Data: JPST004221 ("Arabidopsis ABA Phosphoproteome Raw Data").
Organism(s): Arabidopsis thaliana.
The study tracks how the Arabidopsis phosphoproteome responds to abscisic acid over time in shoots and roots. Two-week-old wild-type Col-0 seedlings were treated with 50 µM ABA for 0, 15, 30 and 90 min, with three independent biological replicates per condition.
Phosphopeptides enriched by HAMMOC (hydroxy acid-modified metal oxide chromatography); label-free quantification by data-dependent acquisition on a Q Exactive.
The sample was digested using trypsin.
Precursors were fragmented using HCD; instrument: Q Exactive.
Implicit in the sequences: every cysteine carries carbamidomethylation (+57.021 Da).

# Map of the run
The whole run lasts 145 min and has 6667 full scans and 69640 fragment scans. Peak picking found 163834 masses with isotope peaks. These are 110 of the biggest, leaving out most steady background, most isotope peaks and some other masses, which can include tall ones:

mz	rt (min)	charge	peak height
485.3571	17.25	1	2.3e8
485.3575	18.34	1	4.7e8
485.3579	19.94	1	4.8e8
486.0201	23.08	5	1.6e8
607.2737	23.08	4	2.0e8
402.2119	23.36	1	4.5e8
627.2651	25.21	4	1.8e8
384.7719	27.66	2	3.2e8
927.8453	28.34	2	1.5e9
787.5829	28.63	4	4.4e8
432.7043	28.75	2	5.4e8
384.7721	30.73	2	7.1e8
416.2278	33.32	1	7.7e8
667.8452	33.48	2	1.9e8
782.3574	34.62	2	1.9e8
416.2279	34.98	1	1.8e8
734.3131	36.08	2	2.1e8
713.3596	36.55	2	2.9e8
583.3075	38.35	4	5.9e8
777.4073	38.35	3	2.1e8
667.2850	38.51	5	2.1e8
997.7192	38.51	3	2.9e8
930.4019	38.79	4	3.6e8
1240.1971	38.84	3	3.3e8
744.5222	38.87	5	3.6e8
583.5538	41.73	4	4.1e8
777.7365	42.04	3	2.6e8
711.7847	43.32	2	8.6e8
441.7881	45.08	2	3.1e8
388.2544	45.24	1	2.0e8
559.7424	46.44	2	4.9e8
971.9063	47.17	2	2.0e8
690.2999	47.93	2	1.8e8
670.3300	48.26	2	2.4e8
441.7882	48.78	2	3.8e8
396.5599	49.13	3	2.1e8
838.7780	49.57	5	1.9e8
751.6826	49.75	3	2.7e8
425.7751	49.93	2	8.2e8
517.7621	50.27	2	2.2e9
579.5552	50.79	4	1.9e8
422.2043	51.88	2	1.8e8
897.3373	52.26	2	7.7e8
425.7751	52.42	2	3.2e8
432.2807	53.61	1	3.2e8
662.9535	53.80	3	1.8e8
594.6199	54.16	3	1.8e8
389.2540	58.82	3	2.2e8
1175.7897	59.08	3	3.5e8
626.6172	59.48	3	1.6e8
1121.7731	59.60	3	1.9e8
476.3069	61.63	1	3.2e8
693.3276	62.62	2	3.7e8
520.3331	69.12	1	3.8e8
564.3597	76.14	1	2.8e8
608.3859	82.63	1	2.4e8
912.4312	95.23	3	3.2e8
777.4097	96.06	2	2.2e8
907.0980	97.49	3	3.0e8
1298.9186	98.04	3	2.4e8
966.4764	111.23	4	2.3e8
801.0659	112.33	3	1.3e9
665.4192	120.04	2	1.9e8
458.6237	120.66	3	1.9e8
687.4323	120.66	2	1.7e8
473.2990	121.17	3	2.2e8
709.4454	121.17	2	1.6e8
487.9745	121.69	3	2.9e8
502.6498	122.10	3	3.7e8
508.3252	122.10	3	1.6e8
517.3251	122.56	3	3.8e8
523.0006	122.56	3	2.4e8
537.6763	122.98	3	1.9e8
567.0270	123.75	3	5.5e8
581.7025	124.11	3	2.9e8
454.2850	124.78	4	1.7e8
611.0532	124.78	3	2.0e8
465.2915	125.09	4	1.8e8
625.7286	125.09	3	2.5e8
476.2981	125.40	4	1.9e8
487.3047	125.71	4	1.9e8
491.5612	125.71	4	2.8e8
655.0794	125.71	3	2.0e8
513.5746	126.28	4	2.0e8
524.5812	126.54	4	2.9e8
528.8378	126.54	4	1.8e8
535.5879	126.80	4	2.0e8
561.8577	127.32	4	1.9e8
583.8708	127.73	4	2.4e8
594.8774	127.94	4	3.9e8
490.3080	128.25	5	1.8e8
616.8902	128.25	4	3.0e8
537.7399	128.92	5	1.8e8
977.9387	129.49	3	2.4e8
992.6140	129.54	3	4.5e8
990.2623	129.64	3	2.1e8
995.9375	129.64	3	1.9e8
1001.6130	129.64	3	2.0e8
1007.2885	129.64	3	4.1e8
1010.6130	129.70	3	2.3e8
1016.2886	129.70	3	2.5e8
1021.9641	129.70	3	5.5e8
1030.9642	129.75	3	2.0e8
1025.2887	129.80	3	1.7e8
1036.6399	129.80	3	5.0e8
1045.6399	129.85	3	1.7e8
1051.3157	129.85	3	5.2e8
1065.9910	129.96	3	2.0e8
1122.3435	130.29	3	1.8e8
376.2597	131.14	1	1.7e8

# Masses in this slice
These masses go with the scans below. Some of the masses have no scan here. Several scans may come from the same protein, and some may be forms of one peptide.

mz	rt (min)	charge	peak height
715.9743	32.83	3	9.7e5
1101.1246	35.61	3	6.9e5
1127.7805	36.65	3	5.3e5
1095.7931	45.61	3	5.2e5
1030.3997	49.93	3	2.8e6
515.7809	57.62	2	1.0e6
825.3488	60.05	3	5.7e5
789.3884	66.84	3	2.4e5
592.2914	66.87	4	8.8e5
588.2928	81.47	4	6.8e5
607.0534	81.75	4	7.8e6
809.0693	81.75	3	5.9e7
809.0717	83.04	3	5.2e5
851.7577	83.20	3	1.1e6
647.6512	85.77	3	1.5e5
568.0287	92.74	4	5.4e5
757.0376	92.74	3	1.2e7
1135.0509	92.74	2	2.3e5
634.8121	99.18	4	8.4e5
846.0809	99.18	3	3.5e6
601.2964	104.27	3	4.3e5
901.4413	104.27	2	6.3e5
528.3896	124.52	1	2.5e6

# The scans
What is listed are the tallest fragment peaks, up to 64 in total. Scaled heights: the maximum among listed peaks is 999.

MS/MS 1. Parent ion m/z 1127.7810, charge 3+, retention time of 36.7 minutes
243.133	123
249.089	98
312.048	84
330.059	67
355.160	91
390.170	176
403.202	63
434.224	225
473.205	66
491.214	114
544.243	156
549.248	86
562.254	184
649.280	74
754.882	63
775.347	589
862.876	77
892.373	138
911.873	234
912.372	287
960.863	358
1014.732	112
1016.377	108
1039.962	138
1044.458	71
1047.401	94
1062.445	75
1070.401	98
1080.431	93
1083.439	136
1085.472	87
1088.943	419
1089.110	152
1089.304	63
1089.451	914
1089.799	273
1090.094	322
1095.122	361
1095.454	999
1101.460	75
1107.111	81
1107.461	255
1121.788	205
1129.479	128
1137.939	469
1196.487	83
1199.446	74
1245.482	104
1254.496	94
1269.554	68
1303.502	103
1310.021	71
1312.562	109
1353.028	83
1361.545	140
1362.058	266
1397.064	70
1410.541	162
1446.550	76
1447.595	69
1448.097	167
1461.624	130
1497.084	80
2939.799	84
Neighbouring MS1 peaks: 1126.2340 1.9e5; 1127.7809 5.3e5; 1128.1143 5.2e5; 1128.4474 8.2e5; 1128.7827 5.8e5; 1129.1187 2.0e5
Sequences that fit: {"LEM(ox)TASQDSQPEQPKS(ph)EAEES(ph)QPEDSEAK": "90%"}
Protein: Golgin candidate 5 (GC5, Q0WVL7)
Assigned peaks: 1095.454 precursor-H3PO4^3 isotope; 1089.451 b10-H2O; 775.347 y7; 1137.939 y19^2; 1088.943 y19-H3PO4^2; 1095.122 precursor-H3PO4^3; 960.863 y16^2; 912.372 y16-H3PO4^2 isotope; 1362.058 y24-H3PO4^2 isotope; 1107.461 b10; 911.873 y16-H3PO4^2; 434.224 y4; 562.254 b5; 390.170 b3; 1448.097 y26-H3PO4^2 isotope; 1410.541 y24^2; 544.243 b5-H2O; 1361.545 y24-H3PO4^2; 892.373 b8; 1083.439 b19-NH3^2; 1461.624 b13; 243.133 b2; 491.214 b4; 1016.377 y17-NH3^2; 1245.482 y21^2; 1070.401 y9; 249.089 int(M(ox)T); 355.160 int(QPE); 549.248 y5; 1196.487 y21-H3PO4^2; 1101.460 y10-H3PO4; 1199.446 y10; 649.280 b6; 1397.064 y25-H3PO4^2; 1447.595 y26-H3PO4^2; 1269.554 b12-CH4SO; 473.205 b4-H2O

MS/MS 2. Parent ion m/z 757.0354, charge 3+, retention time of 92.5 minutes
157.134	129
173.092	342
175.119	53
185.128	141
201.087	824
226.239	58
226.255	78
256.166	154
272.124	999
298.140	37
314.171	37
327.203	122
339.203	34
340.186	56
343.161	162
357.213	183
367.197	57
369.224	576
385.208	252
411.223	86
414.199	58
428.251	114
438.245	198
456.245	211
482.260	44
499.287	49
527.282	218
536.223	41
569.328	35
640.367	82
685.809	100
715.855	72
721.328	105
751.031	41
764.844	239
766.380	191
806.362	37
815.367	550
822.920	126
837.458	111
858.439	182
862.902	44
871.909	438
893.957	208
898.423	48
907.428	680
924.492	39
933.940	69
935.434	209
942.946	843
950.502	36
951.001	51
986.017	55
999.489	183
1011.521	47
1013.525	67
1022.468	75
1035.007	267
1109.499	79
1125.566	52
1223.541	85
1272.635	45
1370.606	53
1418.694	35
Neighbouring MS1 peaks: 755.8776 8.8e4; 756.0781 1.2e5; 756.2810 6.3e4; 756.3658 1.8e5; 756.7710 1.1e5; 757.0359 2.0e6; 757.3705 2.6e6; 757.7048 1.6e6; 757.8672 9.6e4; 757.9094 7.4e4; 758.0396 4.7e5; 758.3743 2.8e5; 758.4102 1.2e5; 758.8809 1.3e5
Sequences that fit: {"AEALAALTSAFNSSPSSKS(ph)PPR": "99%"}
Protein: Villin-3 (VLN3, O81645)
Assigned peaks: 272.124 b3; 942.946 y18^2; 201.087 b2; 907.428 y17^2; 369.224 y3; 815.367 y15^2; 871.909 y16^2; 173.092 a2; 1035.007 y20^2; 385.208 b4; 764.844 y14^2; 527.282 b6; 456.245 b5; 935.434 y8; 893.957 y18-H3PO4^2; 438.245 y4-H3PO4; 766.380 y15-H3PO4^2; 999.489 y19^2; 357.213 a4; 858.439 b18-H2O^2; 256.166 int(ALA); 185.128 int(AL); 157.134 int(AL-CO); 822.920 y16-H3PO4^2; 327.203 int(ALAA); 428.251 a5; 837.458 y8-H3PO4; 721.328 y13^2; 685.809 y12^2; 1223.541 y11; 640.367 b7; 1109.499 y10; 1022.468 y9; 715.855 y14-H3PO4^2; 933.940 y18-H2O^2; 367.197 b4-H2O; 986.017 y20-H3PO4^2; 175.119 y1; 1370.606 y12; 1125.566 y11-H3PO4; 951.001 y19-H3PO4^2 isotope; 499.287 a6; 898.423 y17-H2O^2; 1011.521 y10-H3PO4; 1272.635 y12-H3PO4; 862.902 y16-H2O^2; 751.031 precursor-H2O^3; 536.223 y4; 924.492 y9-H3PO4; 314.171 int(EAL); 806.362 y15-H2O^2; 950.502 y19-H3PO4^2

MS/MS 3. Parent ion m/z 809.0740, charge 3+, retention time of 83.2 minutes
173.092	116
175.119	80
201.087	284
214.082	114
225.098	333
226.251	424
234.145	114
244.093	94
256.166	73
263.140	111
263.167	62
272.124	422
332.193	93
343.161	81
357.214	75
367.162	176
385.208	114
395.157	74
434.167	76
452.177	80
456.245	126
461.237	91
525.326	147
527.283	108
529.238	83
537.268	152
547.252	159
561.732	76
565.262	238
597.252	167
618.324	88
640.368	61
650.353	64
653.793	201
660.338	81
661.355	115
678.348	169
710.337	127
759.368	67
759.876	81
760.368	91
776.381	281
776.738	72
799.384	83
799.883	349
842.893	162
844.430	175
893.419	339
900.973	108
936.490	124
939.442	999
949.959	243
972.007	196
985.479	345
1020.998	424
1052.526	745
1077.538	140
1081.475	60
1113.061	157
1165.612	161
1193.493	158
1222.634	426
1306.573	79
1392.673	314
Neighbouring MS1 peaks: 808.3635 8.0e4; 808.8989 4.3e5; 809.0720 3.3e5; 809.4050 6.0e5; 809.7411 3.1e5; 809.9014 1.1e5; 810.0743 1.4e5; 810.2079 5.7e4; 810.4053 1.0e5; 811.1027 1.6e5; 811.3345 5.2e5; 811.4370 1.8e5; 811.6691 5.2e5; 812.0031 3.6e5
Sequences that fit: {"AEALAALTSAFNSSPSSKS(ph)PPRR": "40%", "AEALAALTSAFNSS(ph)PSSKSPPRR": "20%", "AEALAALTSAFNSSPSS(ph)KSPPRR": "10%", "AEALAALTSAFNSSPS(ph)SKSPPRR": "5%"}
The peaks do not settle the modification site.
Protein: Villin-3 (VLN3, O81645), if the peptide is right
Assigned peaks for the first candidate: 1020.998 y19^2; 272.124 b3; 985.479 y18^2; 893.419 y16^2; 201.087 b2; 949.959 y17^2; 972.007 y19-H3PO4^2; 844.430 y16-H3PO4^2; 842.893 y15^2; 1113.061 y21^2; 537.268 y9-H2O^2; 525.326 y4; 1077.538 y20^2; 456.245 b5; 936.490 y18-H3PO4^2; 173.092 a2; 385.208 b4; 900.973 y17-H3PO4^2; 527.283 b6; 799.384 y14^2; 175.119 y1; 357.214 a4; 256.166 int(ALA); 263.167 y4^2; 640.368 b7

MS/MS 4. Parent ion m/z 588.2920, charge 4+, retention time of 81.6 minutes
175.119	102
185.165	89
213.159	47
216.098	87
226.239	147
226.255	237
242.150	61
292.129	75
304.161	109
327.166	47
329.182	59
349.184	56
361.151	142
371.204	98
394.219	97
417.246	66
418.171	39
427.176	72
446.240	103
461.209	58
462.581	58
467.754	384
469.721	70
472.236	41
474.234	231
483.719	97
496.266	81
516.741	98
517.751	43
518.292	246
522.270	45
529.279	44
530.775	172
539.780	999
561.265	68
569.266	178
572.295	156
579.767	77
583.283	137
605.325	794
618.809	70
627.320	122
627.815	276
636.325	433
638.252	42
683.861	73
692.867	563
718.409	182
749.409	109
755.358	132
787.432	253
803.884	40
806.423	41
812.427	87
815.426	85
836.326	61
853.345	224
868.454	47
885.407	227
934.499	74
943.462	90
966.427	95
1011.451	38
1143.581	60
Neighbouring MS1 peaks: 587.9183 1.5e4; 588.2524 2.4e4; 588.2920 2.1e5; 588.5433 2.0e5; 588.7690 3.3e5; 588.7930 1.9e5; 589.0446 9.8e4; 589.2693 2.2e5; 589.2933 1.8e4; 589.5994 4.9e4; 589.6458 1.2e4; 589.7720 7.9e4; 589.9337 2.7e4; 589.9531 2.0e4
Sequences that fit: {"NKS(ph)VETNILQSLMTKPDHSK": "98%"}
Protein: Uncharacterized protein (A0MDW2)
Assigned peaks: 692.867 y12^2; 636.325 y11^2; 627.815 y11-NH3^2; 853.345 b7; 572.295 y10^2; 361.151 b6-H2O^2; 583.283 y5; 627.320 y11-H2O^2; 749.409 y13^2; 371.204 y3; 483.719 b8^2; 966.427 b8; 943.462 y8; 812.427 y7; 683.861 y12-H2O^2; 427.176 b7^2; 836.326 b7-NH3; 1143.581 y10; 329.182 int(TNI); 868.454 b8-H3PO4; 638.252 b5; 806.423 y14^2; 472.236 y8^2; 418.171 b7-H2O^2

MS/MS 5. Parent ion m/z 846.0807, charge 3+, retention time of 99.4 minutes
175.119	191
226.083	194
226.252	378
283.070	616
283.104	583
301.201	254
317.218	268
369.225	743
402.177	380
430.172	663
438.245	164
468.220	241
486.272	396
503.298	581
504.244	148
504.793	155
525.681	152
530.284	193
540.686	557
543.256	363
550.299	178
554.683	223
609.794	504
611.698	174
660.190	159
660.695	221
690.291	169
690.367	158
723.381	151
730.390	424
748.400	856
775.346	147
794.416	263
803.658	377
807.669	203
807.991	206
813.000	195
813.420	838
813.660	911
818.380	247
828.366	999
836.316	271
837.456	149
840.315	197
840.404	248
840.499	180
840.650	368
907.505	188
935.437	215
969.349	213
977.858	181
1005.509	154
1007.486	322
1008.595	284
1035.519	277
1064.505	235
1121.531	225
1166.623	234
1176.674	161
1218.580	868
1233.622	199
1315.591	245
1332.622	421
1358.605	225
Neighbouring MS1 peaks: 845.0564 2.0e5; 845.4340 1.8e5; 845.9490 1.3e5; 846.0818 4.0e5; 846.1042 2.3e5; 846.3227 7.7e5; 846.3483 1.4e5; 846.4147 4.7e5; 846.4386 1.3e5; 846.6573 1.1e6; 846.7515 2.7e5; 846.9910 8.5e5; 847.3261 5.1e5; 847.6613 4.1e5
Against scan 2, this peptide measures about 267.14 Da heavier. Recurring here: that scan's y1, y3 and y8. Shifted by that mass: scan 2's b2 to 468.220 (b4 here), b5 to 723.381 (b7 here), b6 to 794.416 (b8 here), b7 to 907.505 (b9 here).
Sequences that fit: {"(pyro)-QRAEALAALTSAFNSSPSSKS(ph)PPR": "85%"}
Protein: Villin-3 (VLN3, O81645)
Assigned peaks: 813.420 precursor-H3PO4^3; 369.225 y3; 1035.519 b21-H3PO4^2; 794.416 b8; 840.404 precursor-NH3^3; 468.220 b4; 1166.623 b12; 935.437 y8; 175.119 y1; 907.505 b9; 438.245 y4-H3PO4; 723.381 b7; 837.456 y8-H3PO4

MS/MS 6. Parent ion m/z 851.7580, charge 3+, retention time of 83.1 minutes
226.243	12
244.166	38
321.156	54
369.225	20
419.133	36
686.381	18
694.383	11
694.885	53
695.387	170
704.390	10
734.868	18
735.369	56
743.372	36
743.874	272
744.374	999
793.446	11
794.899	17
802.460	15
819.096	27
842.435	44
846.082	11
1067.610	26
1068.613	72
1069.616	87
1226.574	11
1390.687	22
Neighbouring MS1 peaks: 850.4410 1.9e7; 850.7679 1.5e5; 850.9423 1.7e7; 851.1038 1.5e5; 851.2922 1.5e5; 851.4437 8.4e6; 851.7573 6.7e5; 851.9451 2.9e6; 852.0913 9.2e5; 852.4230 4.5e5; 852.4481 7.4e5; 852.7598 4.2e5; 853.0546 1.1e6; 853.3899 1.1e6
Sequences that fit: {"QRAEALAALTSAFNSSPSSKS(ph)PPR": "20%", "QRAEALAALTSAFNSS(ph)PSSKSPPR": "15%", "QRAEALAALTSAFNSSPSS(ph)KSPPR": "5%", "QRAEALAALTSAFNSSPS(ph)SKSPPR": "5%"}
The peaks do not settle the modification site.
Protein: Villin-3 (VLN3, O81645), if the peptide is right
Assigned peaks for the first candidate: 819.096 precursor-H3PO4^3; 369.225 y3; 793.446 b8-H2O; 846.082 precursor-NH3^3

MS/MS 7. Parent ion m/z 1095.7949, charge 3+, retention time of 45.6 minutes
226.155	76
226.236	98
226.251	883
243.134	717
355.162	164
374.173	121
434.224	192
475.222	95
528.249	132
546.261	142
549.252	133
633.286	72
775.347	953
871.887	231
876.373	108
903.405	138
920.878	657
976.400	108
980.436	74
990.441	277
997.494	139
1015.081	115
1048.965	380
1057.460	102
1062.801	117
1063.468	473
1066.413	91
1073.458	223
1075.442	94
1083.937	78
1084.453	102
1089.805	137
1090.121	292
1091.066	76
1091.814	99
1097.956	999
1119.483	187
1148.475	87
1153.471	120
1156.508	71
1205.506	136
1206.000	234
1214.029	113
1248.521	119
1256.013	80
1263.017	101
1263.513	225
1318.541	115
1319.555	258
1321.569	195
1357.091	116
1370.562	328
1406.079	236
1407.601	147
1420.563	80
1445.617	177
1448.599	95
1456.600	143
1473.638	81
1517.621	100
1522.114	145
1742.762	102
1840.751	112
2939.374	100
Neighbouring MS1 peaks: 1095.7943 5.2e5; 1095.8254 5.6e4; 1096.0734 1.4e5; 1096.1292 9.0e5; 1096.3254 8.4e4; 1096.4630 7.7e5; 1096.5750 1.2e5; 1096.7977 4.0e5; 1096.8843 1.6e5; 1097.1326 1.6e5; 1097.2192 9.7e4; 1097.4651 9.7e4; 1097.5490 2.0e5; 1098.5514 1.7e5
Against scan 1, the neutral mass is about 95.96 Da lighter. Shared peaks include that scan's b2, y4, y5 and y7.
Sequences that fit: {"LEMTASQDSQPEQPKS(ph)EAEESQPEDSEAK": "99%"}
Protein: Golgin candidate 5 (GC5, Q0WVL7)
Assigned peaks: 1097.956 y19^2; 775.347 y7; 243.134 b2; 920.878 y16^2; 1048.965 y19-H3PO4^2; 1370.562 y24^2; 1090.121 precursor-NH3^3; 990.441 y9; 1319.555 y12; 1406.079 y25^2; 1206.000 y21^2 isotope; 871.887 y16-H3PO4^2; 1263.513 y22^2 isotope; 1073.458 b10-H2O; 1321.569 y24-H3PO4^2; 434.224 y4; 1119.483 y10; 1445.617 b13; 355.162 int(QPE); 1407.601 y26-H3PO4^2; 1522.114 y27^2; 1456.600 y26^2; 546.261 b5; 903.405 y8; 1089.805 precursor-H2O^3; 1205.506 y21^2; 549.252 y5; 528.249 b5-H2O; 374.173 b3; 1153.471 y20-NH3^2; 1248.521 y11; 1357.091 y25-H3PO4^2; 1015.081 y27^3; 1318.541 y23-NH3^2; 1214.029 y22-H3PO4^2; 1840.751 y16; 876.373 b8; 976.400 y17-NH3^2; 1742.762 y16-H3PO4; 1263.017 y22^2; 1517.621 y14-H3PO4; 475.222 b4; 1448.599 y13; 1075.442 b19-NH3^2; 1148.475 b20^2; 1256.013 b22^2; 1083.937 b19^2; 226.155 int(PK); 633.286 b6; 1156.508 y21-H3PO4^2

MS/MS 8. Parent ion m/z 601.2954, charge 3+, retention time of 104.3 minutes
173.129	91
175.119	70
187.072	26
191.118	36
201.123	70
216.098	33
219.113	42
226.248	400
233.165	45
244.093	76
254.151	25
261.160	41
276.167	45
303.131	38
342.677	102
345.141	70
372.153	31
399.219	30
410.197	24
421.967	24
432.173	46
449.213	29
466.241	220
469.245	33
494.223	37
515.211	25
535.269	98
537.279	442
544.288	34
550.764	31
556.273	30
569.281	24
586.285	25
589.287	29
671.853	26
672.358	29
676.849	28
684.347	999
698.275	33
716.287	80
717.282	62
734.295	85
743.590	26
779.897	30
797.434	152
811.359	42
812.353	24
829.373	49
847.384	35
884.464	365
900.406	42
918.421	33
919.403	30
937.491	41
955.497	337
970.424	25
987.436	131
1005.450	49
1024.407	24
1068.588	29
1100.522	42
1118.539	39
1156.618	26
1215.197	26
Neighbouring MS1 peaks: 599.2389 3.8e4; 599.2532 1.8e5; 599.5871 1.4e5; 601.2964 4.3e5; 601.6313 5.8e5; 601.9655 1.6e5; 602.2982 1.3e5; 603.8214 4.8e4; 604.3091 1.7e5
Sequences that fit: {"GGETSTNSIASIFAW(kyn)TR": "90%"}
Protein: Cytosolic isocitrate dehydrogenase [NADP] (CICDH, Q9SRZ6)
Assigned peaks: 684.347 y5; 537.279 y4; 884.464 y7; 955.497 y8; 466.241 y3; 797.434 y6; 987.436 b11-H2O; 342.677 y5^2; 173.129 int(SI-CO); 734.295 b8; 716.287 b8-H2O; 244.093 b3; 175.119 y1; 201.123 int(SI); 345.141 b4; 829.373 b9-H2O; 1005.450 b11; 432.173 b5; 276.167 y2; 233.165 int(IF-CO); 900.406 b10-H2O; 1100.522 b12-H2O; 219.113 int(FA); 937.491 y8-H2O; 261.160 int(IF); 1118.539 b12; 303.131 int(STN); 191.118 int(FA-CO); 847.384 b9; 216.098 a3; 469.245 y8-H2O^2; 918.421 b10; 779.897 y14^2; 399.219 y6^2; 449.213 y3-NH3; 1068.588 y9; 676.849 y12-H2O^2; 187.072 int(GE); 515.211 b6-H2O

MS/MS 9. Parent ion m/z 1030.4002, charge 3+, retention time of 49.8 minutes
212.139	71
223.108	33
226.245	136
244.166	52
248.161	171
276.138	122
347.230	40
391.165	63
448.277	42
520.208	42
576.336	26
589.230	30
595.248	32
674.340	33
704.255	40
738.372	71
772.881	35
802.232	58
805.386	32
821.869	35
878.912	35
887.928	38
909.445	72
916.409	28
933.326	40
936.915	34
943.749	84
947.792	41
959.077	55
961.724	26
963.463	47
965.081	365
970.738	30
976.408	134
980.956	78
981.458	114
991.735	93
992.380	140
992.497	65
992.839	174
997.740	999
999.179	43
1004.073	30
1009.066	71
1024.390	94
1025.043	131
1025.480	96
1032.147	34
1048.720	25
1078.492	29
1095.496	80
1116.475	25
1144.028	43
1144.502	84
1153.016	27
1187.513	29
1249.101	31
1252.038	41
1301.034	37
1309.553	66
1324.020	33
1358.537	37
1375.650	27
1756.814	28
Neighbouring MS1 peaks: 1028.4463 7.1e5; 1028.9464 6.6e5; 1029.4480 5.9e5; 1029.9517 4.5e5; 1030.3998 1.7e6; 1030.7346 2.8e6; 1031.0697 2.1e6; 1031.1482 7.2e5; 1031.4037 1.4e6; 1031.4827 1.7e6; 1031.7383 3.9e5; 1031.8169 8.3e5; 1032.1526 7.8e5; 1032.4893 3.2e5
Sequences that fit: no reliable match

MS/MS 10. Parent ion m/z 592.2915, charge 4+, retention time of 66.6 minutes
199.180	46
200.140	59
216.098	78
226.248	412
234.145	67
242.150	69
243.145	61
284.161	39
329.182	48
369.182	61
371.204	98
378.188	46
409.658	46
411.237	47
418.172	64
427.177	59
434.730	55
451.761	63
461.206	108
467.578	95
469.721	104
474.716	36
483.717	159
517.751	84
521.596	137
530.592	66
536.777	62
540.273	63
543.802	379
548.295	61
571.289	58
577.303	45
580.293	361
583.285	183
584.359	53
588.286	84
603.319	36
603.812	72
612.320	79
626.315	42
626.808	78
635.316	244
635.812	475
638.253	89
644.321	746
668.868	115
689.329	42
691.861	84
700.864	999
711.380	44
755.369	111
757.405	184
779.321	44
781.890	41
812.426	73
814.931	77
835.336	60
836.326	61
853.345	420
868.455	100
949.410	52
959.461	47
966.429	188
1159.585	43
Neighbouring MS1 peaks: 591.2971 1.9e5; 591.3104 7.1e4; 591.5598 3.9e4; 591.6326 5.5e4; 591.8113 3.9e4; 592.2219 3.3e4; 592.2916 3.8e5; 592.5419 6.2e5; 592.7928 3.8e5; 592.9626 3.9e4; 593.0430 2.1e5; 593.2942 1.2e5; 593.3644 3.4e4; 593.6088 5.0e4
Against scan 4, the neutral mass is about 16.00 Da heavier. Shared peaks include that scan's b5, b7, b7^2, b8, b8^2, y3, y5 and y7. Shifted by that mass, divided by the ion's charge: scan 4's y8 to 959.461, y10 to 1159.585, y10^2 to 580.293, y11^2 to 644.321, y12^2 to 700.864.
Sequences that fit: {"NKS(ph)VETNILQSLM(ox)TKPDHSK": "99%"}
Protein: Uncharacterized protein (A0MDW2)
Assigned peaks: 700.864 y12^2; 644.321 y11^2; 635.812 y11-NH3^2; 853.345 b7; 580.293 y10^2; 635.316 y11-H2O^2; 966.429 b8; 757.405 y13^2; 583.285 y5; 483.717 b8^2; 668.868 y12-CH4SO^2; 755.369 b7-H3PO4; 868.455 b8-H3PO4; 371.204 y3; 467.578 y12^3; 638.253 b5; 691.861 y12-H2O^2; 612.320 y11-CH4SO^2; 216.098 int(TN); 812.426 y7; 242.150 int(LQ); 234.145 y2; 418.172 b7-H2O^2; 540.273 b5-H3PO4; 536.777 y9^2; 548.295 y10-CH4SO^2; 243.145 b2; 836.326 b7-NH3; 835.336 b7-H2O; 427.177 b7^2; 571.289 y10-H2O^2; 434.730 b8-H3PO4^2; 949.410 b8-NH3; 329.182 int(TNI); 959.461 y8; 411.237 b4-H3PO4; 378.188 b7-H3PO4^2; 711.380 y6; 1159.585 y10; 474.716 b8-H2O^2

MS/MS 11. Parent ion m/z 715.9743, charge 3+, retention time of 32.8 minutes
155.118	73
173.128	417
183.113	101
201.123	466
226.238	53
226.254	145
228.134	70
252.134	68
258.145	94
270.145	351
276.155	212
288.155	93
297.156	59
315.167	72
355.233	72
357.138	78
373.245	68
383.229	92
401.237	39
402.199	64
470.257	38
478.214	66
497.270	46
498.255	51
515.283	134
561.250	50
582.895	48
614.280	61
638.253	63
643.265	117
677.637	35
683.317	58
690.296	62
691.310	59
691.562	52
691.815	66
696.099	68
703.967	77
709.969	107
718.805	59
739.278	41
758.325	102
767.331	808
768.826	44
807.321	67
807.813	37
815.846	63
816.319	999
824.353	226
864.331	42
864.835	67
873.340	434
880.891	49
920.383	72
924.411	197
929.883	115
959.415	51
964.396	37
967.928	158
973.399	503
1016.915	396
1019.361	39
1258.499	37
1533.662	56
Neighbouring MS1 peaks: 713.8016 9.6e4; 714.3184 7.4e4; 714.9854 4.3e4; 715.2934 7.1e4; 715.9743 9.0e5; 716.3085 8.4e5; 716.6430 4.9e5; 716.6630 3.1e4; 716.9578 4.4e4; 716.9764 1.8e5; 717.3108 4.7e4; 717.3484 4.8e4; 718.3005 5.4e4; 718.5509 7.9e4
Sequences that fit: {"LSSLNPGSDEKTEET(ph)SDEK": "80%", "LSSLNPGSDEKTEETS(ph)DEK": "10%", "LSSLNPGSDEKT(ph)EETSDEK": "5%"}
The peaks do not settle the modification site.
Protein: Protein HHL1, chloroplastic (HHL1, Q8LDL0)
Assigned peaks for the first candidate: 816.319 y14^2; 767.331 y14-H3PO4^2; 973.399 y17^2; 201.123 b2; 873.340 y15^2; 173.128 a2; 1016.915 y18^2; 270.145 b3-H2O; 824.353 y15-H3PO4^2; 276.155 y2; 924.411 y17-H3PO4^2; 967.928 y18-H3PO4^2; 515.283 b5; 929.883 y16^2; 709.969 precursor-H2O^3; 183.113 b2-H2O; 258.145 y2-H2O; 288.155 b3; 383.229 b4-H2O; 357.138 int(PGSD); 315.167 int(SLN); 920.383 y8-H3PO4; 228.134 int(LN); 373.245 a4; 807.321 y14-H2O^2; 864.835 y15-NH3^2; 478.214 y4; 402.199 int(SSLN); 638.253 y10^2; 690.296 y6-H3PO4; 614.280 int(PGSDEK); 718.805 y13-H3PO4^2; 297.156 int(SLN-H2O); 683.317 precursor-H3PO4^3; 1533.662 y14-H3PO4; 498.255 b5-NH3; 561.250 y5-H3PO4; 880.891 y16-H3PO4^2; 497.270 b5-H2O; 864.331 y15-H2O^2; 739.278 y12^2; 401.237 b4; 807.813 y14-NH3^2; 964.396 y17-H2O^2

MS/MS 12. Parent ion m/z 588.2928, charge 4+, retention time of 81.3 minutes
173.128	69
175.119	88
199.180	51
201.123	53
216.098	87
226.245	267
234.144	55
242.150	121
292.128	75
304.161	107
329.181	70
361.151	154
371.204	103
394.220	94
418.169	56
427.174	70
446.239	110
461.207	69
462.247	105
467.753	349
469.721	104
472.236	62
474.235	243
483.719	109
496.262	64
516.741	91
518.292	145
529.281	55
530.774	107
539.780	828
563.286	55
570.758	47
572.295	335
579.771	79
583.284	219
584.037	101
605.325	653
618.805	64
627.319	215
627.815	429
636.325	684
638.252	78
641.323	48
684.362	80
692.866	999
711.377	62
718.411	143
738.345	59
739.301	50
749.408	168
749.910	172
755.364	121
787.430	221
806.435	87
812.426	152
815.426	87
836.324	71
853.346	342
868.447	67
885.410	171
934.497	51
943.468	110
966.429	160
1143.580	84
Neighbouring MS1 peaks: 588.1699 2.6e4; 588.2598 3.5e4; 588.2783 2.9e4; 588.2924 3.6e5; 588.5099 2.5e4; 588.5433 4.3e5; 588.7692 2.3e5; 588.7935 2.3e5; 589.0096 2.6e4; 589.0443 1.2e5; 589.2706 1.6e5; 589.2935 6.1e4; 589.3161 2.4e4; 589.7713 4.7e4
Same precursor as scan 4 and at about the same time. Recurring here: scan 4's y8, y8^2, y10, y10^2, y11^2, y12^2, y13^2 and y14^2.
Sequences that fit: {"NKS(ph)VETNILQSLMTKPDHSK": "99%"}
Protein: Uncharacterized protein (A0MDW2)
Assigned peaks: 692.866 y12^2; 636.325 y11^2; 627.815 y11-NH3^2; 853.346 b7; 572.295 y10^2; 583.284 y5; 627.319 y11-H2O^2; 749.910 y13^2 isotope; 749.408 y13^2; 966.429 b8; 361.151 b6-H2O^2; 812.426 y7; 755.364 b7-H3PO4; 242.150 int(LQ); 943.468 y8; 483.719 b8^2; 462.247 y12^3; 371.204 y3; 584.037 precursor-NH3^4; 216.098 int(TN); 806.435 y14^2; 1143.580 y10; 638.252 b5; 836.324 b7-NH3; 329.181 int(TNI); 427.174 b7^2; 173.128 int(SL-CO); 868.447 b8-H3PO4; 711.377 y6; 472.236 y8^2; 418.169 b7-H2O^2; 563.286 y10-H2O^2; 234.144 y2; 201.123 int(SL); 739.301 b6; 641.323 b6-H3PO4

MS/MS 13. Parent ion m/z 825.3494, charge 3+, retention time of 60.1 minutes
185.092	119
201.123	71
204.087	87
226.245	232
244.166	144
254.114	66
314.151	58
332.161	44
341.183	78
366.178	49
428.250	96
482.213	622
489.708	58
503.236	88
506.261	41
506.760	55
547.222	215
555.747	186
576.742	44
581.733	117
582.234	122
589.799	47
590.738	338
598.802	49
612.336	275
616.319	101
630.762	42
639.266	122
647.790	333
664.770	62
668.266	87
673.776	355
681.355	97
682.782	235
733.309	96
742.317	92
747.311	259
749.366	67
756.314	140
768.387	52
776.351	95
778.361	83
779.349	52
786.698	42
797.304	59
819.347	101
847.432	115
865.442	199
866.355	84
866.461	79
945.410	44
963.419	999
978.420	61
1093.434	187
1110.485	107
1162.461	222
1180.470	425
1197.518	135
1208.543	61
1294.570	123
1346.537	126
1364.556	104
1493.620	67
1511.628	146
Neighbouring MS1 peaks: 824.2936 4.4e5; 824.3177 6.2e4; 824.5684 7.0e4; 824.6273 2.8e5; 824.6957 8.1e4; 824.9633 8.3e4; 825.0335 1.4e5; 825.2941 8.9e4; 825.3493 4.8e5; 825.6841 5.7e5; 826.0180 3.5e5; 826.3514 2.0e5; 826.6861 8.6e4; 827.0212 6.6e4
Sequences that fit: {"DIHHLCSDDSPSFPSS(ph)PSPSPK": "95%"}
Protein: Glutaredoxin domain-containing protein (At5g58530, A0A178UBD7)
Assigned peaks: 963.419 y9; 482.213 y9^2; 1180.470 b10; 673.776 b12-H2O^2; 590.738 b10^2; 647.790 y12^2; 612.336 y6; 747.311 b13-H2O^2; 682.782 b12^2; 1162.461 b10-H2O; 547.222 b9^2; 865.442 y9-H3PO4; 1093.434 b9; 555.747 y10^2; 1511.628 b13; 244.166 y2; 756.314 b13^2; 1197.518 y11; 1346.537 b12-H2O; 1294.570 y12; 639.266 b11^2; 582.234 b10-H2O^2 isotope; 185.092 int(SP); 581.733 b10-H2O^2; 1110.485 y10; 1364.556 b12; 616.319 b5; 819.347 precursor-H2O^3; 681.355 y7-H3PO4; 428.250 y4; 776.351 b6; 503.236 b4; 341.183 y7-H3PO4^2; 201.123 a2; 1493.620 b13-H2O; 314.151 int(PSF-H2O); 489.708 b8^2; 506.760 y10-H3PO4^2; 768.387 y8-H3PO4; 366.178 b3; 598.802 y12-H3PO4^2; 945.410 y9-H2O; 332.161 int(PSF)

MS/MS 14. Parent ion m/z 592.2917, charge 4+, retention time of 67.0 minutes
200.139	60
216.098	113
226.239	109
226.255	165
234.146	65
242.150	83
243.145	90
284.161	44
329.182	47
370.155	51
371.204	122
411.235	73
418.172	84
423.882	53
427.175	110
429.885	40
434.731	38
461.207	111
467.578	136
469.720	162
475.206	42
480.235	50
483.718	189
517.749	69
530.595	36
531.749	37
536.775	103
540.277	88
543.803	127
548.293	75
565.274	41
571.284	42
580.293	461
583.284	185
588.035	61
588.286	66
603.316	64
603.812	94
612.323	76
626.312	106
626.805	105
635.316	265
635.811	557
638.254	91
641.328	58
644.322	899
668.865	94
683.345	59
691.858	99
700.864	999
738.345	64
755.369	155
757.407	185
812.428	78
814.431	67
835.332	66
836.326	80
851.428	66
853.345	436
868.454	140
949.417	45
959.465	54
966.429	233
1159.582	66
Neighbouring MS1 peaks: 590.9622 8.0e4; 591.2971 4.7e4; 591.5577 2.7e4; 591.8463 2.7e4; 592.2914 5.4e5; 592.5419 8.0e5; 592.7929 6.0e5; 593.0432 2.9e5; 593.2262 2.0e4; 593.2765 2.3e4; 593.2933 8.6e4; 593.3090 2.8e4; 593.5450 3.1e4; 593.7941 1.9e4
Same precursor as scan 10 and at about the same time. Recurring here: that scan's y8, y9^2, y10, y10^2, y11^2, y12^2, y12^3 and y13^2.
Sequences that fit: {"NKS(ph)VETNILQSLM(ox)TKPDHSK": "99%"}
Protein: Uncharacterized protein (A0MDW2)
Assigned peaks: 700.864 y12^2; 644.322 y11^2; 635.811 y11-NH3^2; 580.293 y10^2; 853.345 b7; 635.316 y11-H2O^2; 966.429 b8; 483.718 b8^2; 757.407 y13^2; 583.284 y5; 755.369 b7-H3PO4; 868.454 b8-H3PO4; 467.578 y12^3; 371.204 y3; 216.098 int(TN); 427.175 b7^2; 536.775 y9^2; 691.858 y12-H2O^2; 668.865 y12-CH4SO^2; 638.254 b5; 243.145 b2; 540.277 b5-H3PO4; 418.172 b7-H2O^2; 242.150 int(LQ); 836.326 b7-NH3; 812.428 y7; 612.323 y11-CH4SO^2; 548.293 y10-CH4SO^2; 411.235 b4-H3PO4; 814.431 y14^2; 1159.582 y10; 588.286 precursor-NH3^4 isotope; 835.332 b7-H2O; 234.146 y2; 588.035 precursor-NH3^4; 641.328 b6-H3PO4; 959.465 y8; 370.155 b6^2; 480.235 y8^2; 329.182 int(TNI); 571.284 y10-H2O^2; 475.206 b8-NH3^2; 565.274 y5-H2O; 429.885 y11^3; 434.731 b8-H3PO4^2; 531.749 b9-NH3^2

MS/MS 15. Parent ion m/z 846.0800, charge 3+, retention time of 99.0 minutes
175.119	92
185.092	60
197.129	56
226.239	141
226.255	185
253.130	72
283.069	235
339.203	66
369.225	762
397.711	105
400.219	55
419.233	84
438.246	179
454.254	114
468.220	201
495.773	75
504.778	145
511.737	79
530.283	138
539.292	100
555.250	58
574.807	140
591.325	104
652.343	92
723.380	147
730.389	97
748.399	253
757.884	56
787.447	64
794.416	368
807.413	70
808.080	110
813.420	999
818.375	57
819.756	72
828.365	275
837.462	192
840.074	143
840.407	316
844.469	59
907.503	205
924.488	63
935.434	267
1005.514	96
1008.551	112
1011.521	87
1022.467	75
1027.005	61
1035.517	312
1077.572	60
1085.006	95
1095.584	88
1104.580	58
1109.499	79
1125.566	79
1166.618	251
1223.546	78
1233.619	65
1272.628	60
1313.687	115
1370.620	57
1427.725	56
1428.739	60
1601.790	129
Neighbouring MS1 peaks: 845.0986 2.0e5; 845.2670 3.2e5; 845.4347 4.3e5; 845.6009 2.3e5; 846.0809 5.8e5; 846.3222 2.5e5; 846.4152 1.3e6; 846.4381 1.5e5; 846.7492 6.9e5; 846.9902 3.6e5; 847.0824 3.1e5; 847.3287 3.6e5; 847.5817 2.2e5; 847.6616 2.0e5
The same precursor as scan 5 and at about the same time. Recurring here: scan 5's b4, b7, b8, b9, b12, y1, y3 and y8.
Sequences that fit: {"(pyro)-QRAEALAALTSAFNSSPSSKS(ph)PPR": "95%"}
Protein: Villin-3 (VLN3, O81645)
Assigned peaks: 813.420 precursor-H3PO4^3; 369.225 y3; 794.416 b8; 840.407 precursor-NH3^3; 1035.517 b21-H3PO4^2; 935.434 y8; 1166.618 b12; 907.503 b9; 468.220 b4; 837.462 y8-H3PO4; 438.246 y4-H3PO4; 723.380 b7; 504.778 b10^2; 840.074 precursor-H2O^3; 574.807 b12-H2O^2; 1601.790 b16; 1313.687 b13; 454.254 b9^2; 1008.551 b10; 397.711 b8^2; 539.292 b11-H2O^2; 175.119 y1; 652.343 b6; 1095.584 b11; 1011.521 y10-H3PO4; 419.233 y8-H3PO4^2; 1109.499 y10; 1125.566 y11-H3PO4; 511.737 y9^2; 1223.546 y11; 495.773 b10-H2O^2; 1022.467 y9; 924.488 y9-H3PO4; 185.092 int(SP); 1272.628 y12-H3PO4; 1428.739 b14 isotope; 1077.572 b11-H2O; 555.250 y10^2; 1370.620 y12; 757.884 b15^2; 1427.725 b14; 400.219 int(PSSK)

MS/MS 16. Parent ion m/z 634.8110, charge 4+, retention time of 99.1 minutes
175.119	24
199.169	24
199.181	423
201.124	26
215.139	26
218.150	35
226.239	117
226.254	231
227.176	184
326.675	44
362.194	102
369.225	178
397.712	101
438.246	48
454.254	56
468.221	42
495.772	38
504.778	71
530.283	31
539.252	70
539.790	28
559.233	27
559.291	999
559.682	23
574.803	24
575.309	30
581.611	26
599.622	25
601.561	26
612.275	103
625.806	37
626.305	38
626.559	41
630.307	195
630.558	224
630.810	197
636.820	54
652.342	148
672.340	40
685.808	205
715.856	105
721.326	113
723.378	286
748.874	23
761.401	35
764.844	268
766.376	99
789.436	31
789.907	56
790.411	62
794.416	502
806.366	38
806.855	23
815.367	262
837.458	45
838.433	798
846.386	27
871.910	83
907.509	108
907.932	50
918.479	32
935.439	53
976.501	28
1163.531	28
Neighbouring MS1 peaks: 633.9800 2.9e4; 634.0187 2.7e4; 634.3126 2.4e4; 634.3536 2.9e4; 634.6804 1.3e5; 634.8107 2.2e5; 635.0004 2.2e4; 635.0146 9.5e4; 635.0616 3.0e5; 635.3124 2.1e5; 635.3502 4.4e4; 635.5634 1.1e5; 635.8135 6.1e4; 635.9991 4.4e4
The same neutral mass as scan 15, in a different charge state and at about the same time. Shared peaks include that scan's b8, b8^2, b9, b9^2, b10^2, y1, y3 and y8.
Sequences that fit: {"(pyro)-QRAEALAALTSAFNSSPSSKS(ph)PPR": "90%"}
Protein: Villin-3 (VLN3, O81645)
Assigned peaks: 794.416 b8; 723.378 b7; 764.844 y14^2; 815.367 y15^2; 630.558 precursor-NH3^4; 685.808 y12^2; 630.810 precursor-NH3^4 isotope; 630.307 precursor-H2O^4; 369.225 y3; 652.342 b6; 721.326 y13^2; 907.509 b9; 715.856 y14-H3PO4^2; 612.275 y11^2; 362.194 b7^2; 397.712 b8^2; 766.376 y15-H3PO4^2; 871.910 y16^2; 504.778 b10^2; 454.254 b9^2; 636.820 y12-H3PO4^2; 935.439 y8; 438.246 y4-H3PO4; 837.458 y8-H3PO4; 326.675 b6^2; 468.221 b4; 672.340 y13-H3PO4^2; 806.366 y15-H2O^2; 495.772 b10-H2O^2; 575.309 b12-H2O^2 isotope; 215.139 int(LT); 581.611 y16^3; 175.119 y1; 574.803 b12-H2O^2; 806.855 y15-NH3^2; 748.874 b15-H2O^2

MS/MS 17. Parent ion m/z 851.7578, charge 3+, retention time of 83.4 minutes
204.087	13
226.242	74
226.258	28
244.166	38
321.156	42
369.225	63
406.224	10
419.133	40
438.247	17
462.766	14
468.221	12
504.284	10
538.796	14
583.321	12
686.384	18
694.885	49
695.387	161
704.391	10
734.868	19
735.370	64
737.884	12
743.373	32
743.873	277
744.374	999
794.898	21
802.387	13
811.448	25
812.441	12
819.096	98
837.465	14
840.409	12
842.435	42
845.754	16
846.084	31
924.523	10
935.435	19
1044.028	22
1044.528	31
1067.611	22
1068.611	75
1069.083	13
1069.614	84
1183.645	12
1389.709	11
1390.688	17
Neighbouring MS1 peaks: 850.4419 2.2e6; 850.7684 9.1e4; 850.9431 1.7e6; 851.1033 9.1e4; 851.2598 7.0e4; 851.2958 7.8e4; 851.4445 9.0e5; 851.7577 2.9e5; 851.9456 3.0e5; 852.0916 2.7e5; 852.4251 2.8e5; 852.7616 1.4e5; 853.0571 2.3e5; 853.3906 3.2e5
Against scan 5, the neutral mass is about 17.03 Da heavier. Shared peaks include scan 5's y3 and y8. Moved by the same mass: that scan's b8 to 811.448, b9 to 924.523, b12 to 1183.645.
Sequences that fit: {"QRAEALAALTSAFNSSPSSKS(ph)PPR": "80%"}
Protein: Villin-3 (VLN3, O81645), if the peptide is right
Assigned peaks: 819.096 precursor-H3PO4^3; 369.225 y3; 1044.528 b21-H3PO4^2 isotope; 846.084 precursor-NH3^3; 811.448 b8; 1044.028 b21-H3PO4^2; 935.435 y8; 438.247 y4-H3PO4; 845.754 precursor-H2O^3; 462.766 b9^2; 837.465 y8-H3PO4; 583.321 b12-H2O^2; 1183.645 b12; 468.221 y8^2; 504.284 b10-H2O^2; 924.523 b9; 406.224 b8^2

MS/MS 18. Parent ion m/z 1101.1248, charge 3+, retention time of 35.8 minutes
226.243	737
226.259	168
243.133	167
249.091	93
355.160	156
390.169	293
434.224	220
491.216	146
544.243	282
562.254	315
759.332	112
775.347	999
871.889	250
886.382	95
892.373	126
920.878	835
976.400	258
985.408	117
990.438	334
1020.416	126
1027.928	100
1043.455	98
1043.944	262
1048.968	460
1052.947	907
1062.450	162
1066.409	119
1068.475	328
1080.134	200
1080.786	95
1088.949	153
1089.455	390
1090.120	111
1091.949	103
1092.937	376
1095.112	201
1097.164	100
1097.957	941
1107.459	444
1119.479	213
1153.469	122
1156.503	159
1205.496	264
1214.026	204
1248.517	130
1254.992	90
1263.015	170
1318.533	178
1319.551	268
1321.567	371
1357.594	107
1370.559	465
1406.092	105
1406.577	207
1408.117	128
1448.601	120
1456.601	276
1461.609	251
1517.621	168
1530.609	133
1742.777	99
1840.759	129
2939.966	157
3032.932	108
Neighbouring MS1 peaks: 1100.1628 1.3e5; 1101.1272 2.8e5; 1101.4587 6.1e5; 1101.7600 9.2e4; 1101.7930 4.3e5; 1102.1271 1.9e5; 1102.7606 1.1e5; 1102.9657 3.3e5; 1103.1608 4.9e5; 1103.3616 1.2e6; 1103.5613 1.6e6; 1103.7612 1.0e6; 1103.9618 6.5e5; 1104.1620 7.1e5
Compared with scan 1, this peptide measures about 79.97 Da lighter. Shared peaks include scan 1's b3, b4, b5, b8, b10, b13, y4 and y7. Shifted by that mass, divided by the ion's charge: scan 1's y9 to 990.438, y10 to 1119.479, y16^2 to 920.878, y19^2 to 1097.957, y21^2 to 1205.496.
Sequences that fit: {"LEM(ox)TASQDSQPEQPKS(ph)EAEESQPEDSEAK": "99%"}
Protein: Golgin candidate 5 (GC5, Q0WVL7)
Assigned peaks: 775.347 y7; 1097.957 y19^2; 920.878 y16^2; 1370.559 y24^2; 1048.968 y19-H3PO4^2; 1107.459 b10; 1089.455 b10-H2O; 1321.567 y24-H3PO4^2; 990.438 y9; 1068.475 precursor-H3PO4^3; 562.254 b5; 390.169 b3; 544.243 b5-H2O; 1456.601 y26^2; 1319.551 y12; 1205.496 y21^2; 976.400 y17-NH3^2; 1461.609 b13; 871.889 y16-H3PO4^2; 434.224 y4; 1119.479 y10; 1214.026 y22-H3PO4^2; 1095.112 precursor-H2O^3; 1318.533 y23-NH3^2; 1263.015 y22^2; 1517.621 y14-H3PO4; 243.133 b2; 1156.503 y21-H3PO4^2; 355.160 int(QPE); 1088.949 y19-H2O^2; 491.216 b4; 1248.517 y11; 1840.759 y16; 1020.416 y27^3; 892.373 b8; 1153.469 y20-NH3^2; 1448.601 y13; 759.332 b7-H2O; 1091.949 b19^2; 1742.777 y16-H3PO4; 886.382 y8-NH3; 249.091 int(M(ox)T)

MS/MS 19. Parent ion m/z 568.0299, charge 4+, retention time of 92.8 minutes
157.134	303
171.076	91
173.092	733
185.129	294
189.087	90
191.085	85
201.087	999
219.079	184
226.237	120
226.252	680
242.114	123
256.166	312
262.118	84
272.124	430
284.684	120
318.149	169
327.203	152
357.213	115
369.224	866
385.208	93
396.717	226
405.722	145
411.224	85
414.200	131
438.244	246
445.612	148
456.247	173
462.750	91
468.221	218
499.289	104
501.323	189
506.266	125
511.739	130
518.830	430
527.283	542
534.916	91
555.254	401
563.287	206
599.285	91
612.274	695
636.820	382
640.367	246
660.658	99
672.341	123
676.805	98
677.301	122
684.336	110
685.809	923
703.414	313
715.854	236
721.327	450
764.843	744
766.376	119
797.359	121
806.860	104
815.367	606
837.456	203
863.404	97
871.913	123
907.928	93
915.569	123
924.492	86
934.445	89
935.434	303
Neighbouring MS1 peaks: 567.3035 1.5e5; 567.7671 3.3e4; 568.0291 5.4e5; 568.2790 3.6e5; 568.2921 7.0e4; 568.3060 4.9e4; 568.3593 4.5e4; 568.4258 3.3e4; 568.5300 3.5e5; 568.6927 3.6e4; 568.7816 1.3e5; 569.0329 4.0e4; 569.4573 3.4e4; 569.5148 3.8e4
Same neutral mass as scan 2, in a different charge state and at about the same time. The peaks in common include scan 2's b7, y3, y8, y12^2, y13^2, y14^2, y15^2 and y16^2.
Sequences that fit: {"AEALAALTSAFNSSPSSKS(ph)PPR": "95%"}
Protein: Villin-3 (VLN3, O81645)
Assigned peaks: 201.087 b2; 685.809 y12^2; 369.224 y3; 764.843 y14^2; 173.092 a2; 612.274 y11^2; 815.367 y15^2; 527.283 b6; 721.327 y13^2; 272.124 b3; 555.254 y10^2; 636.820 y12-H3PO4^2; 256.166 int(ALA); 157.134 int(AL-CO); 935.434 y8; 185.129 int(AL); 640.367 b7; 438.244 y4-H3PO4; 715.854 y14-H3PO4^2; 468.221 y8^2; 563.287 y11-H3PO4^2; 837.456 y8-H3PO4; 456.247 b5; 327.203 int(ALAA); 511.739 y9^2; 506.266 y10-H3PO4^2; 672.341 y13-H3PO4^2; 871.913 y16^2; 677.301 y12-NH3^2; 766.376 y15-H3PO4^2; 357.213 a4; 499.289 a6; 806.860 y15-NH3^2; 676.805 y12-H2O^2; 863.404 y16-NH3^2; 385.208 b4; 462.750 y9-H3PO4^2; 171.076 int(TS-H2O); 189.087 int(TS); 924.492 y9-H3PO4; 262.118 int(FN)

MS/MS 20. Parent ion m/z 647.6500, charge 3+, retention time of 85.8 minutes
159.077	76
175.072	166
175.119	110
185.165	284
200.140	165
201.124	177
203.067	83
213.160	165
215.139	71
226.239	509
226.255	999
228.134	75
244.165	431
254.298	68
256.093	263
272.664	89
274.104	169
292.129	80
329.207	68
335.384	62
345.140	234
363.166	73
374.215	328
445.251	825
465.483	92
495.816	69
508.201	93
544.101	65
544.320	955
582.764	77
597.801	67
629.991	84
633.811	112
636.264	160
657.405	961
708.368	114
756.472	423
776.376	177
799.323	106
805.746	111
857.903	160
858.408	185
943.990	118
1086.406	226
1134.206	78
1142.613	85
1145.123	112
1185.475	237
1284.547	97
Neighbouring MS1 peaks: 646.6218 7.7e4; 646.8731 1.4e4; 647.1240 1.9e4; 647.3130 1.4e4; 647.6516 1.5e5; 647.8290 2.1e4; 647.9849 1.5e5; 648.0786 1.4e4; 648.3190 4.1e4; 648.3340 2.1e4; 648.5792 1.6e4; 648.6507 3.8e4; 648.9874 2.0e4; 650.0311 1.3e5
Sequences that fit: {"DSAAYQYGDDVVIVAAQR": "99%"}
Protein: 3-ketoacyl-CoA thiolase 1, peroxisomal (KAT1, Q8LF48)
Assigned peaks: 657.405 y6; 544.320 y5; 445.251 y4; 756.472 y7; 374.215 y3; 185.165 int(VI-CO); 256.093 b3-H2O; 1185.475 b11; 345.140 b4; 1086.406 b10; 274.104 b3; 175.072 a2; 213.160 int(VI); 636.264 b6; 708.368 y13-H2O^2; 175.119 y1; 799.323 b7; 1284.547 b12; 508.201 b5; 272.664 y5^2; 1142.613 y11; 203.067 b2; 292.129 int(YQ); 159.077 int(SA); 363.166 int(AYQ); 329.207 y6^2

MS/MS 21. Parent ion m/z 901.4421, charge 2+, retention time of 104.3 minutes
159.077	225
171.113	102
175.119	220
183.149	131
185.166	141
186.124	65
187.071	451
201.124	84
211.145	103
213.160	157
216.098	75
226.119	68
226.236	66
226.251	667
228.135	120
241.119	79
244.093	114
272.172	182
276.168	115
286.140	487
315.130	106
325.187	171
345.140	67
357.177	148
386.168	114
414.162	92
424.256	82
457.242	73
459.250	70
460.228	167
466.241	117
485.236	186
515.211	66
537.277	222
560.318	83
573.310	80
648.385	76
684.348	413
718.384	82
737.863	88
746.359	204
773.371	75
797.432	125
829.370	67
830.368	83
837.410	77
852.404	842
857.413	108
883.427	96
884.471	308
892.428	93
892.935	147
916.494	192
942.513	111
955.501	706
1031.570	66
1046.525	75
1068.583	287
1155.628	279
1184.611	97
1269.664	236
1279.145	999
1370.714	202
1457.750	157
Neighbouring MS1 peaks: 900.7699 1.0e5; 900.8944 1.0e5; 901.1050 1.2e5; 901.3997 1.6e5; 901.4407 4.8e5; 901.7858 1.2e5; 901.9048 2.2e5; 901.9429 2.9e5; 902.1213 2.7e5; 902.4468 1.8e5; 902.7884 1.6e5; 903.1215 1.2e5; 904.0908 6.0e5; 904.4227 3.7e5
Same neutral mass as scan 8, in a different charge state and at about the same time. Shared peaks include that scan's y2, y3, y4, y5, y6, y7, y8 and y9.
Sequences that fit: {"GGETSTNSIASIFAW(kyn)TR": "90%"}
Protein: Cytosolic isocitrate dehydrogenase [NADP] (CICDH, Q9SRZ6)
Assigned peaks: 955.501 y8; 684.348 y5; 884.471 y7; 1068.583 y9; 1155.628 y10; 1269.664 y11; 537.277 y4; 175.119 y1; 1370.714 y12; 1457.750 y13; 892.935 precursor-NH3^2; 797.432 y6; 466.241 y3; 276.168 y2; 244.093 b3; 892.428 precursor-H2O^2; 414.162 b5-H2O; 216.098 a3; 345.140 b4; 829.370 b9-H2O; 515.211 b6-H2O

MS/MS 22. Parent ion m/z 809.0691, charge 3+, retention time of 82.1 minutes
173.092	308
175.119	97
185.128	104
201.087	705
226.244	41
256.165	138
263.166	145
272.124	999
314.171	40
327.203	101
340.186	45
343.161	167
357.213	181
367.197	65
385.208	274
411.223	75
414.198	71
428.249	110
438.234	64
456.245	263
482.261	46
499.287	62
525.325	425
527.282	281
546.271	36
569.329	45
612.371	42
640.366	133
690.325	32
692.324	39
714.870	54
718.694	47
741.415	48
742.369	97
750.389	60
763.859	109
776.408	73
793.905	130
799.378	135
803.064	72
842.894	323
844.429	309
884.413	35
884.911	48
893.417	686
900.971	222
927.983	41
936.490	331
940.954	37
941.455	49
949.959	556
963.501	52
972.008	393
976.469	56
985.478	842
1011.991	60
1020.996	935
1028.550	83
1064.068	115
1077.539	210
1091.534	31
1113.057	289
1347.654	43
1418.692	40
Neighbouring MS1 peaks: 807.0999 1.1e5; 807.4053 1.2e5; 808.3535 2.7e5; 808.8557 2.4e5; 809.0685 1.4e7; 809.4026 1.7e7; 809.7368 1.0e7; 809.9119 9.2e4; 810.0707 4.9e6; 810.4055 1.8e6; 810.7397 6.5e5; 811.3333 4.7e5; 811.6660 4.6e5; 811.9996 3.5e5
Against scan 19, the neutral mass is about 156.09 Da heavier. Shared peaks include scan 19's b2, b3, b4, b5, b6 and b7. Shifted by that mass, divided by the ion's charge: that scan's y3 to 525.325 (y4 here), y8 to 1091.534 (y9 here), y8^2 to 546.271 (y9^2 here), y11^2 to 690.325 (y12^2 here), y12^2 to 763.859 (y13^2 here).
Sequences that fit: {"AEALAALTSAFNSSPSSKS(ph)PPRR": "90%"}
Protein: Villin-3 (VLN3, O81645)
Assigned peaks: 272.124 b3; 1020.996 y19^2; 985.478 y18^2; 201.087 b2; 893.417 y16^2; 949.959 y17^2; 525.325 y4; 972.008 y19-H3PO4^2; 936.490 y18-H3PO4^2; 842.894 y15^2; 844.429 y16-H3PO4^2; 173.092 a2; 1113.057 y21^2; 527.282 b6; 385.208 b4; 456.245 b5; 900.971 y17-H3PO4^2; 1077.539 y20^2; 357.213 a4; 263.166 y4^2; 256.165 int(ALA); 799.378 y14^2; 640.366 b7; 793.905 y15-H3PO4^2; 1064.068 y21-H3PO4^2; 428.249 a5; 763.859 y13^2; 185.128 int(AL); 327.203 int(ALAA); 742.369 y21^3; 175.119 y1; 1028.550 b11-H2O; 776.408 precursor-H3PO4^3; 803.064 precursor-H2O^3; 367.197 b4-H2O; 438.234 b5-H2O; 499.287 a6; 750.389 y14-H3PO4^2; 1011.991 y19-H2O^2; 976.469 y8-H2O; 714.870 y13-H3PO4^2; 941.455 y17-NH3^2; 884.911 y16-NH3^2; 741.415 b8; 718.694 y20^3; 612.371 a7; 314.171 int(EAL); 692.324 y5; 940.954 y17-H2O^2; 546.271 y9^2; 884.413 y16-H2O^2; 690.325 y12^2; 1091.534 y9

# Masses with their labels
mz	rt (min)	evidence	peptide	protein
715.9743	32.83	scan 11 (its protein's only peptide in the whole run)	LSSLNPGSDEKTEET(ph)SDEK (site uncertain)	HHL1 (rests on one peptide)
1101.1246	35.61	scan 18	LEM(ox)TASQDSQPEQPKS(ph)EAEESQPEDSEAK	GC5
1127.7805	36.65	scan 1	LEM(ox)TASQDSQPEQPKS(ph)EAEES(ph)QPEDSEAK	GC5
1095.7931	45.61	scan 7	LEMTASQDSQPEQPKS(ph)EAEESQPEDSEAK	GC5
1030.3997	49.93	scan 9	not assigned	-
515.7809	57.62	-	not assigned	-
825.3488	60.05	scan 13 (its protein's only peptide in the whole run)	DIHHLCSDDSPSFPSS(ph)PSPSPK	Glutaredoxin domain-containing protein (A0A178UBD7) (rests on one peptide)
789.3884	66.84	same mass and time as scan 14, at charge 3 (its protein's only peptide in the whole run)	NKS(ph)VETNILQSLM(ox)TKPDHSK	Uncharacterized protein (A0MDW2) (rests on one peptide)
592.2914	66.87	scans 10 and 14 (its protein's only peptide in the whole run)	NKS(ph)VETNILQSLM(ox)TKPDHSK	Uncharacterized protein (A0MDW2) (rests on one peptide)
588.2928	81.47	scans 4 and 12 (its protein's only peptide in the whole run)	NKS(ph)VETNILQSLMTKPDHSK	Uncharacterized protein (A0MDW2) (rests on one peptide)
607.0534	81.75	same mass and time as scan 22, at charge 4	AEALAALTSAFNSSPSSKS(ph)PPRR	VLN3
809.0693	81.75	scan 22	AEALAALTSAFNSSPSSKS(ph)PPRR	VLN3
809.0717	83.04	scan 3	AEALAALTSAFNSSPSSKS(ph)PPRR (only a guess)	VLN3, if the peptide is right
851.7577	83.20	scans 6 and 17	QRAEALAALTSAFNSSPSSKS(ph)PPR (uncertain)	VLN3, if the peptide is right
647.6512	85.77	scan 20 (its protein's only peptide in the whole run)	DSAAYQYGDDVVIVAAQR	KAT1 (rests on one peptide)
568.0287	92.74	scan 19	AEALAALTSAFNSSPSSKS(ph)PPR	VLN3
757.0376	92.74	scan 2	AEALAALTSAFNSSPSSKS(ph)PPR	VLN3
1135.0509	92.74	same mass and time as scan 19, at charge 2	AEALAALTSAFNSSPSSKS(ph)PPR	VLN3
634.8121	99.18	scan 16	(pyro)-QRAEALAALTSAFNSSPSSKS(ph)PPR	VLN3
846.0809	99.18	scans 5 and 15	(pyro)-QRAEALAALTSAFNSSPSSKS(ph)PPR	VLN3
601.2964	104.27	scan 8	GGETSTNSIASIFAW(kyn)TR	CICDH
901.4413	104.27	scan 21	GGETSTNSIASIFAW(kyn)TR	CICDH
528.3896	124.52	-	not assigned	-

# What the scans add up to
- Scans 2, 5, 15, 16, 19 and 22: 3 peptides of Villin-3 (VLN3, O81645). These scans cover residues 794-818 of its 965 residues. Scans 3, 6 and 17 may belong here too.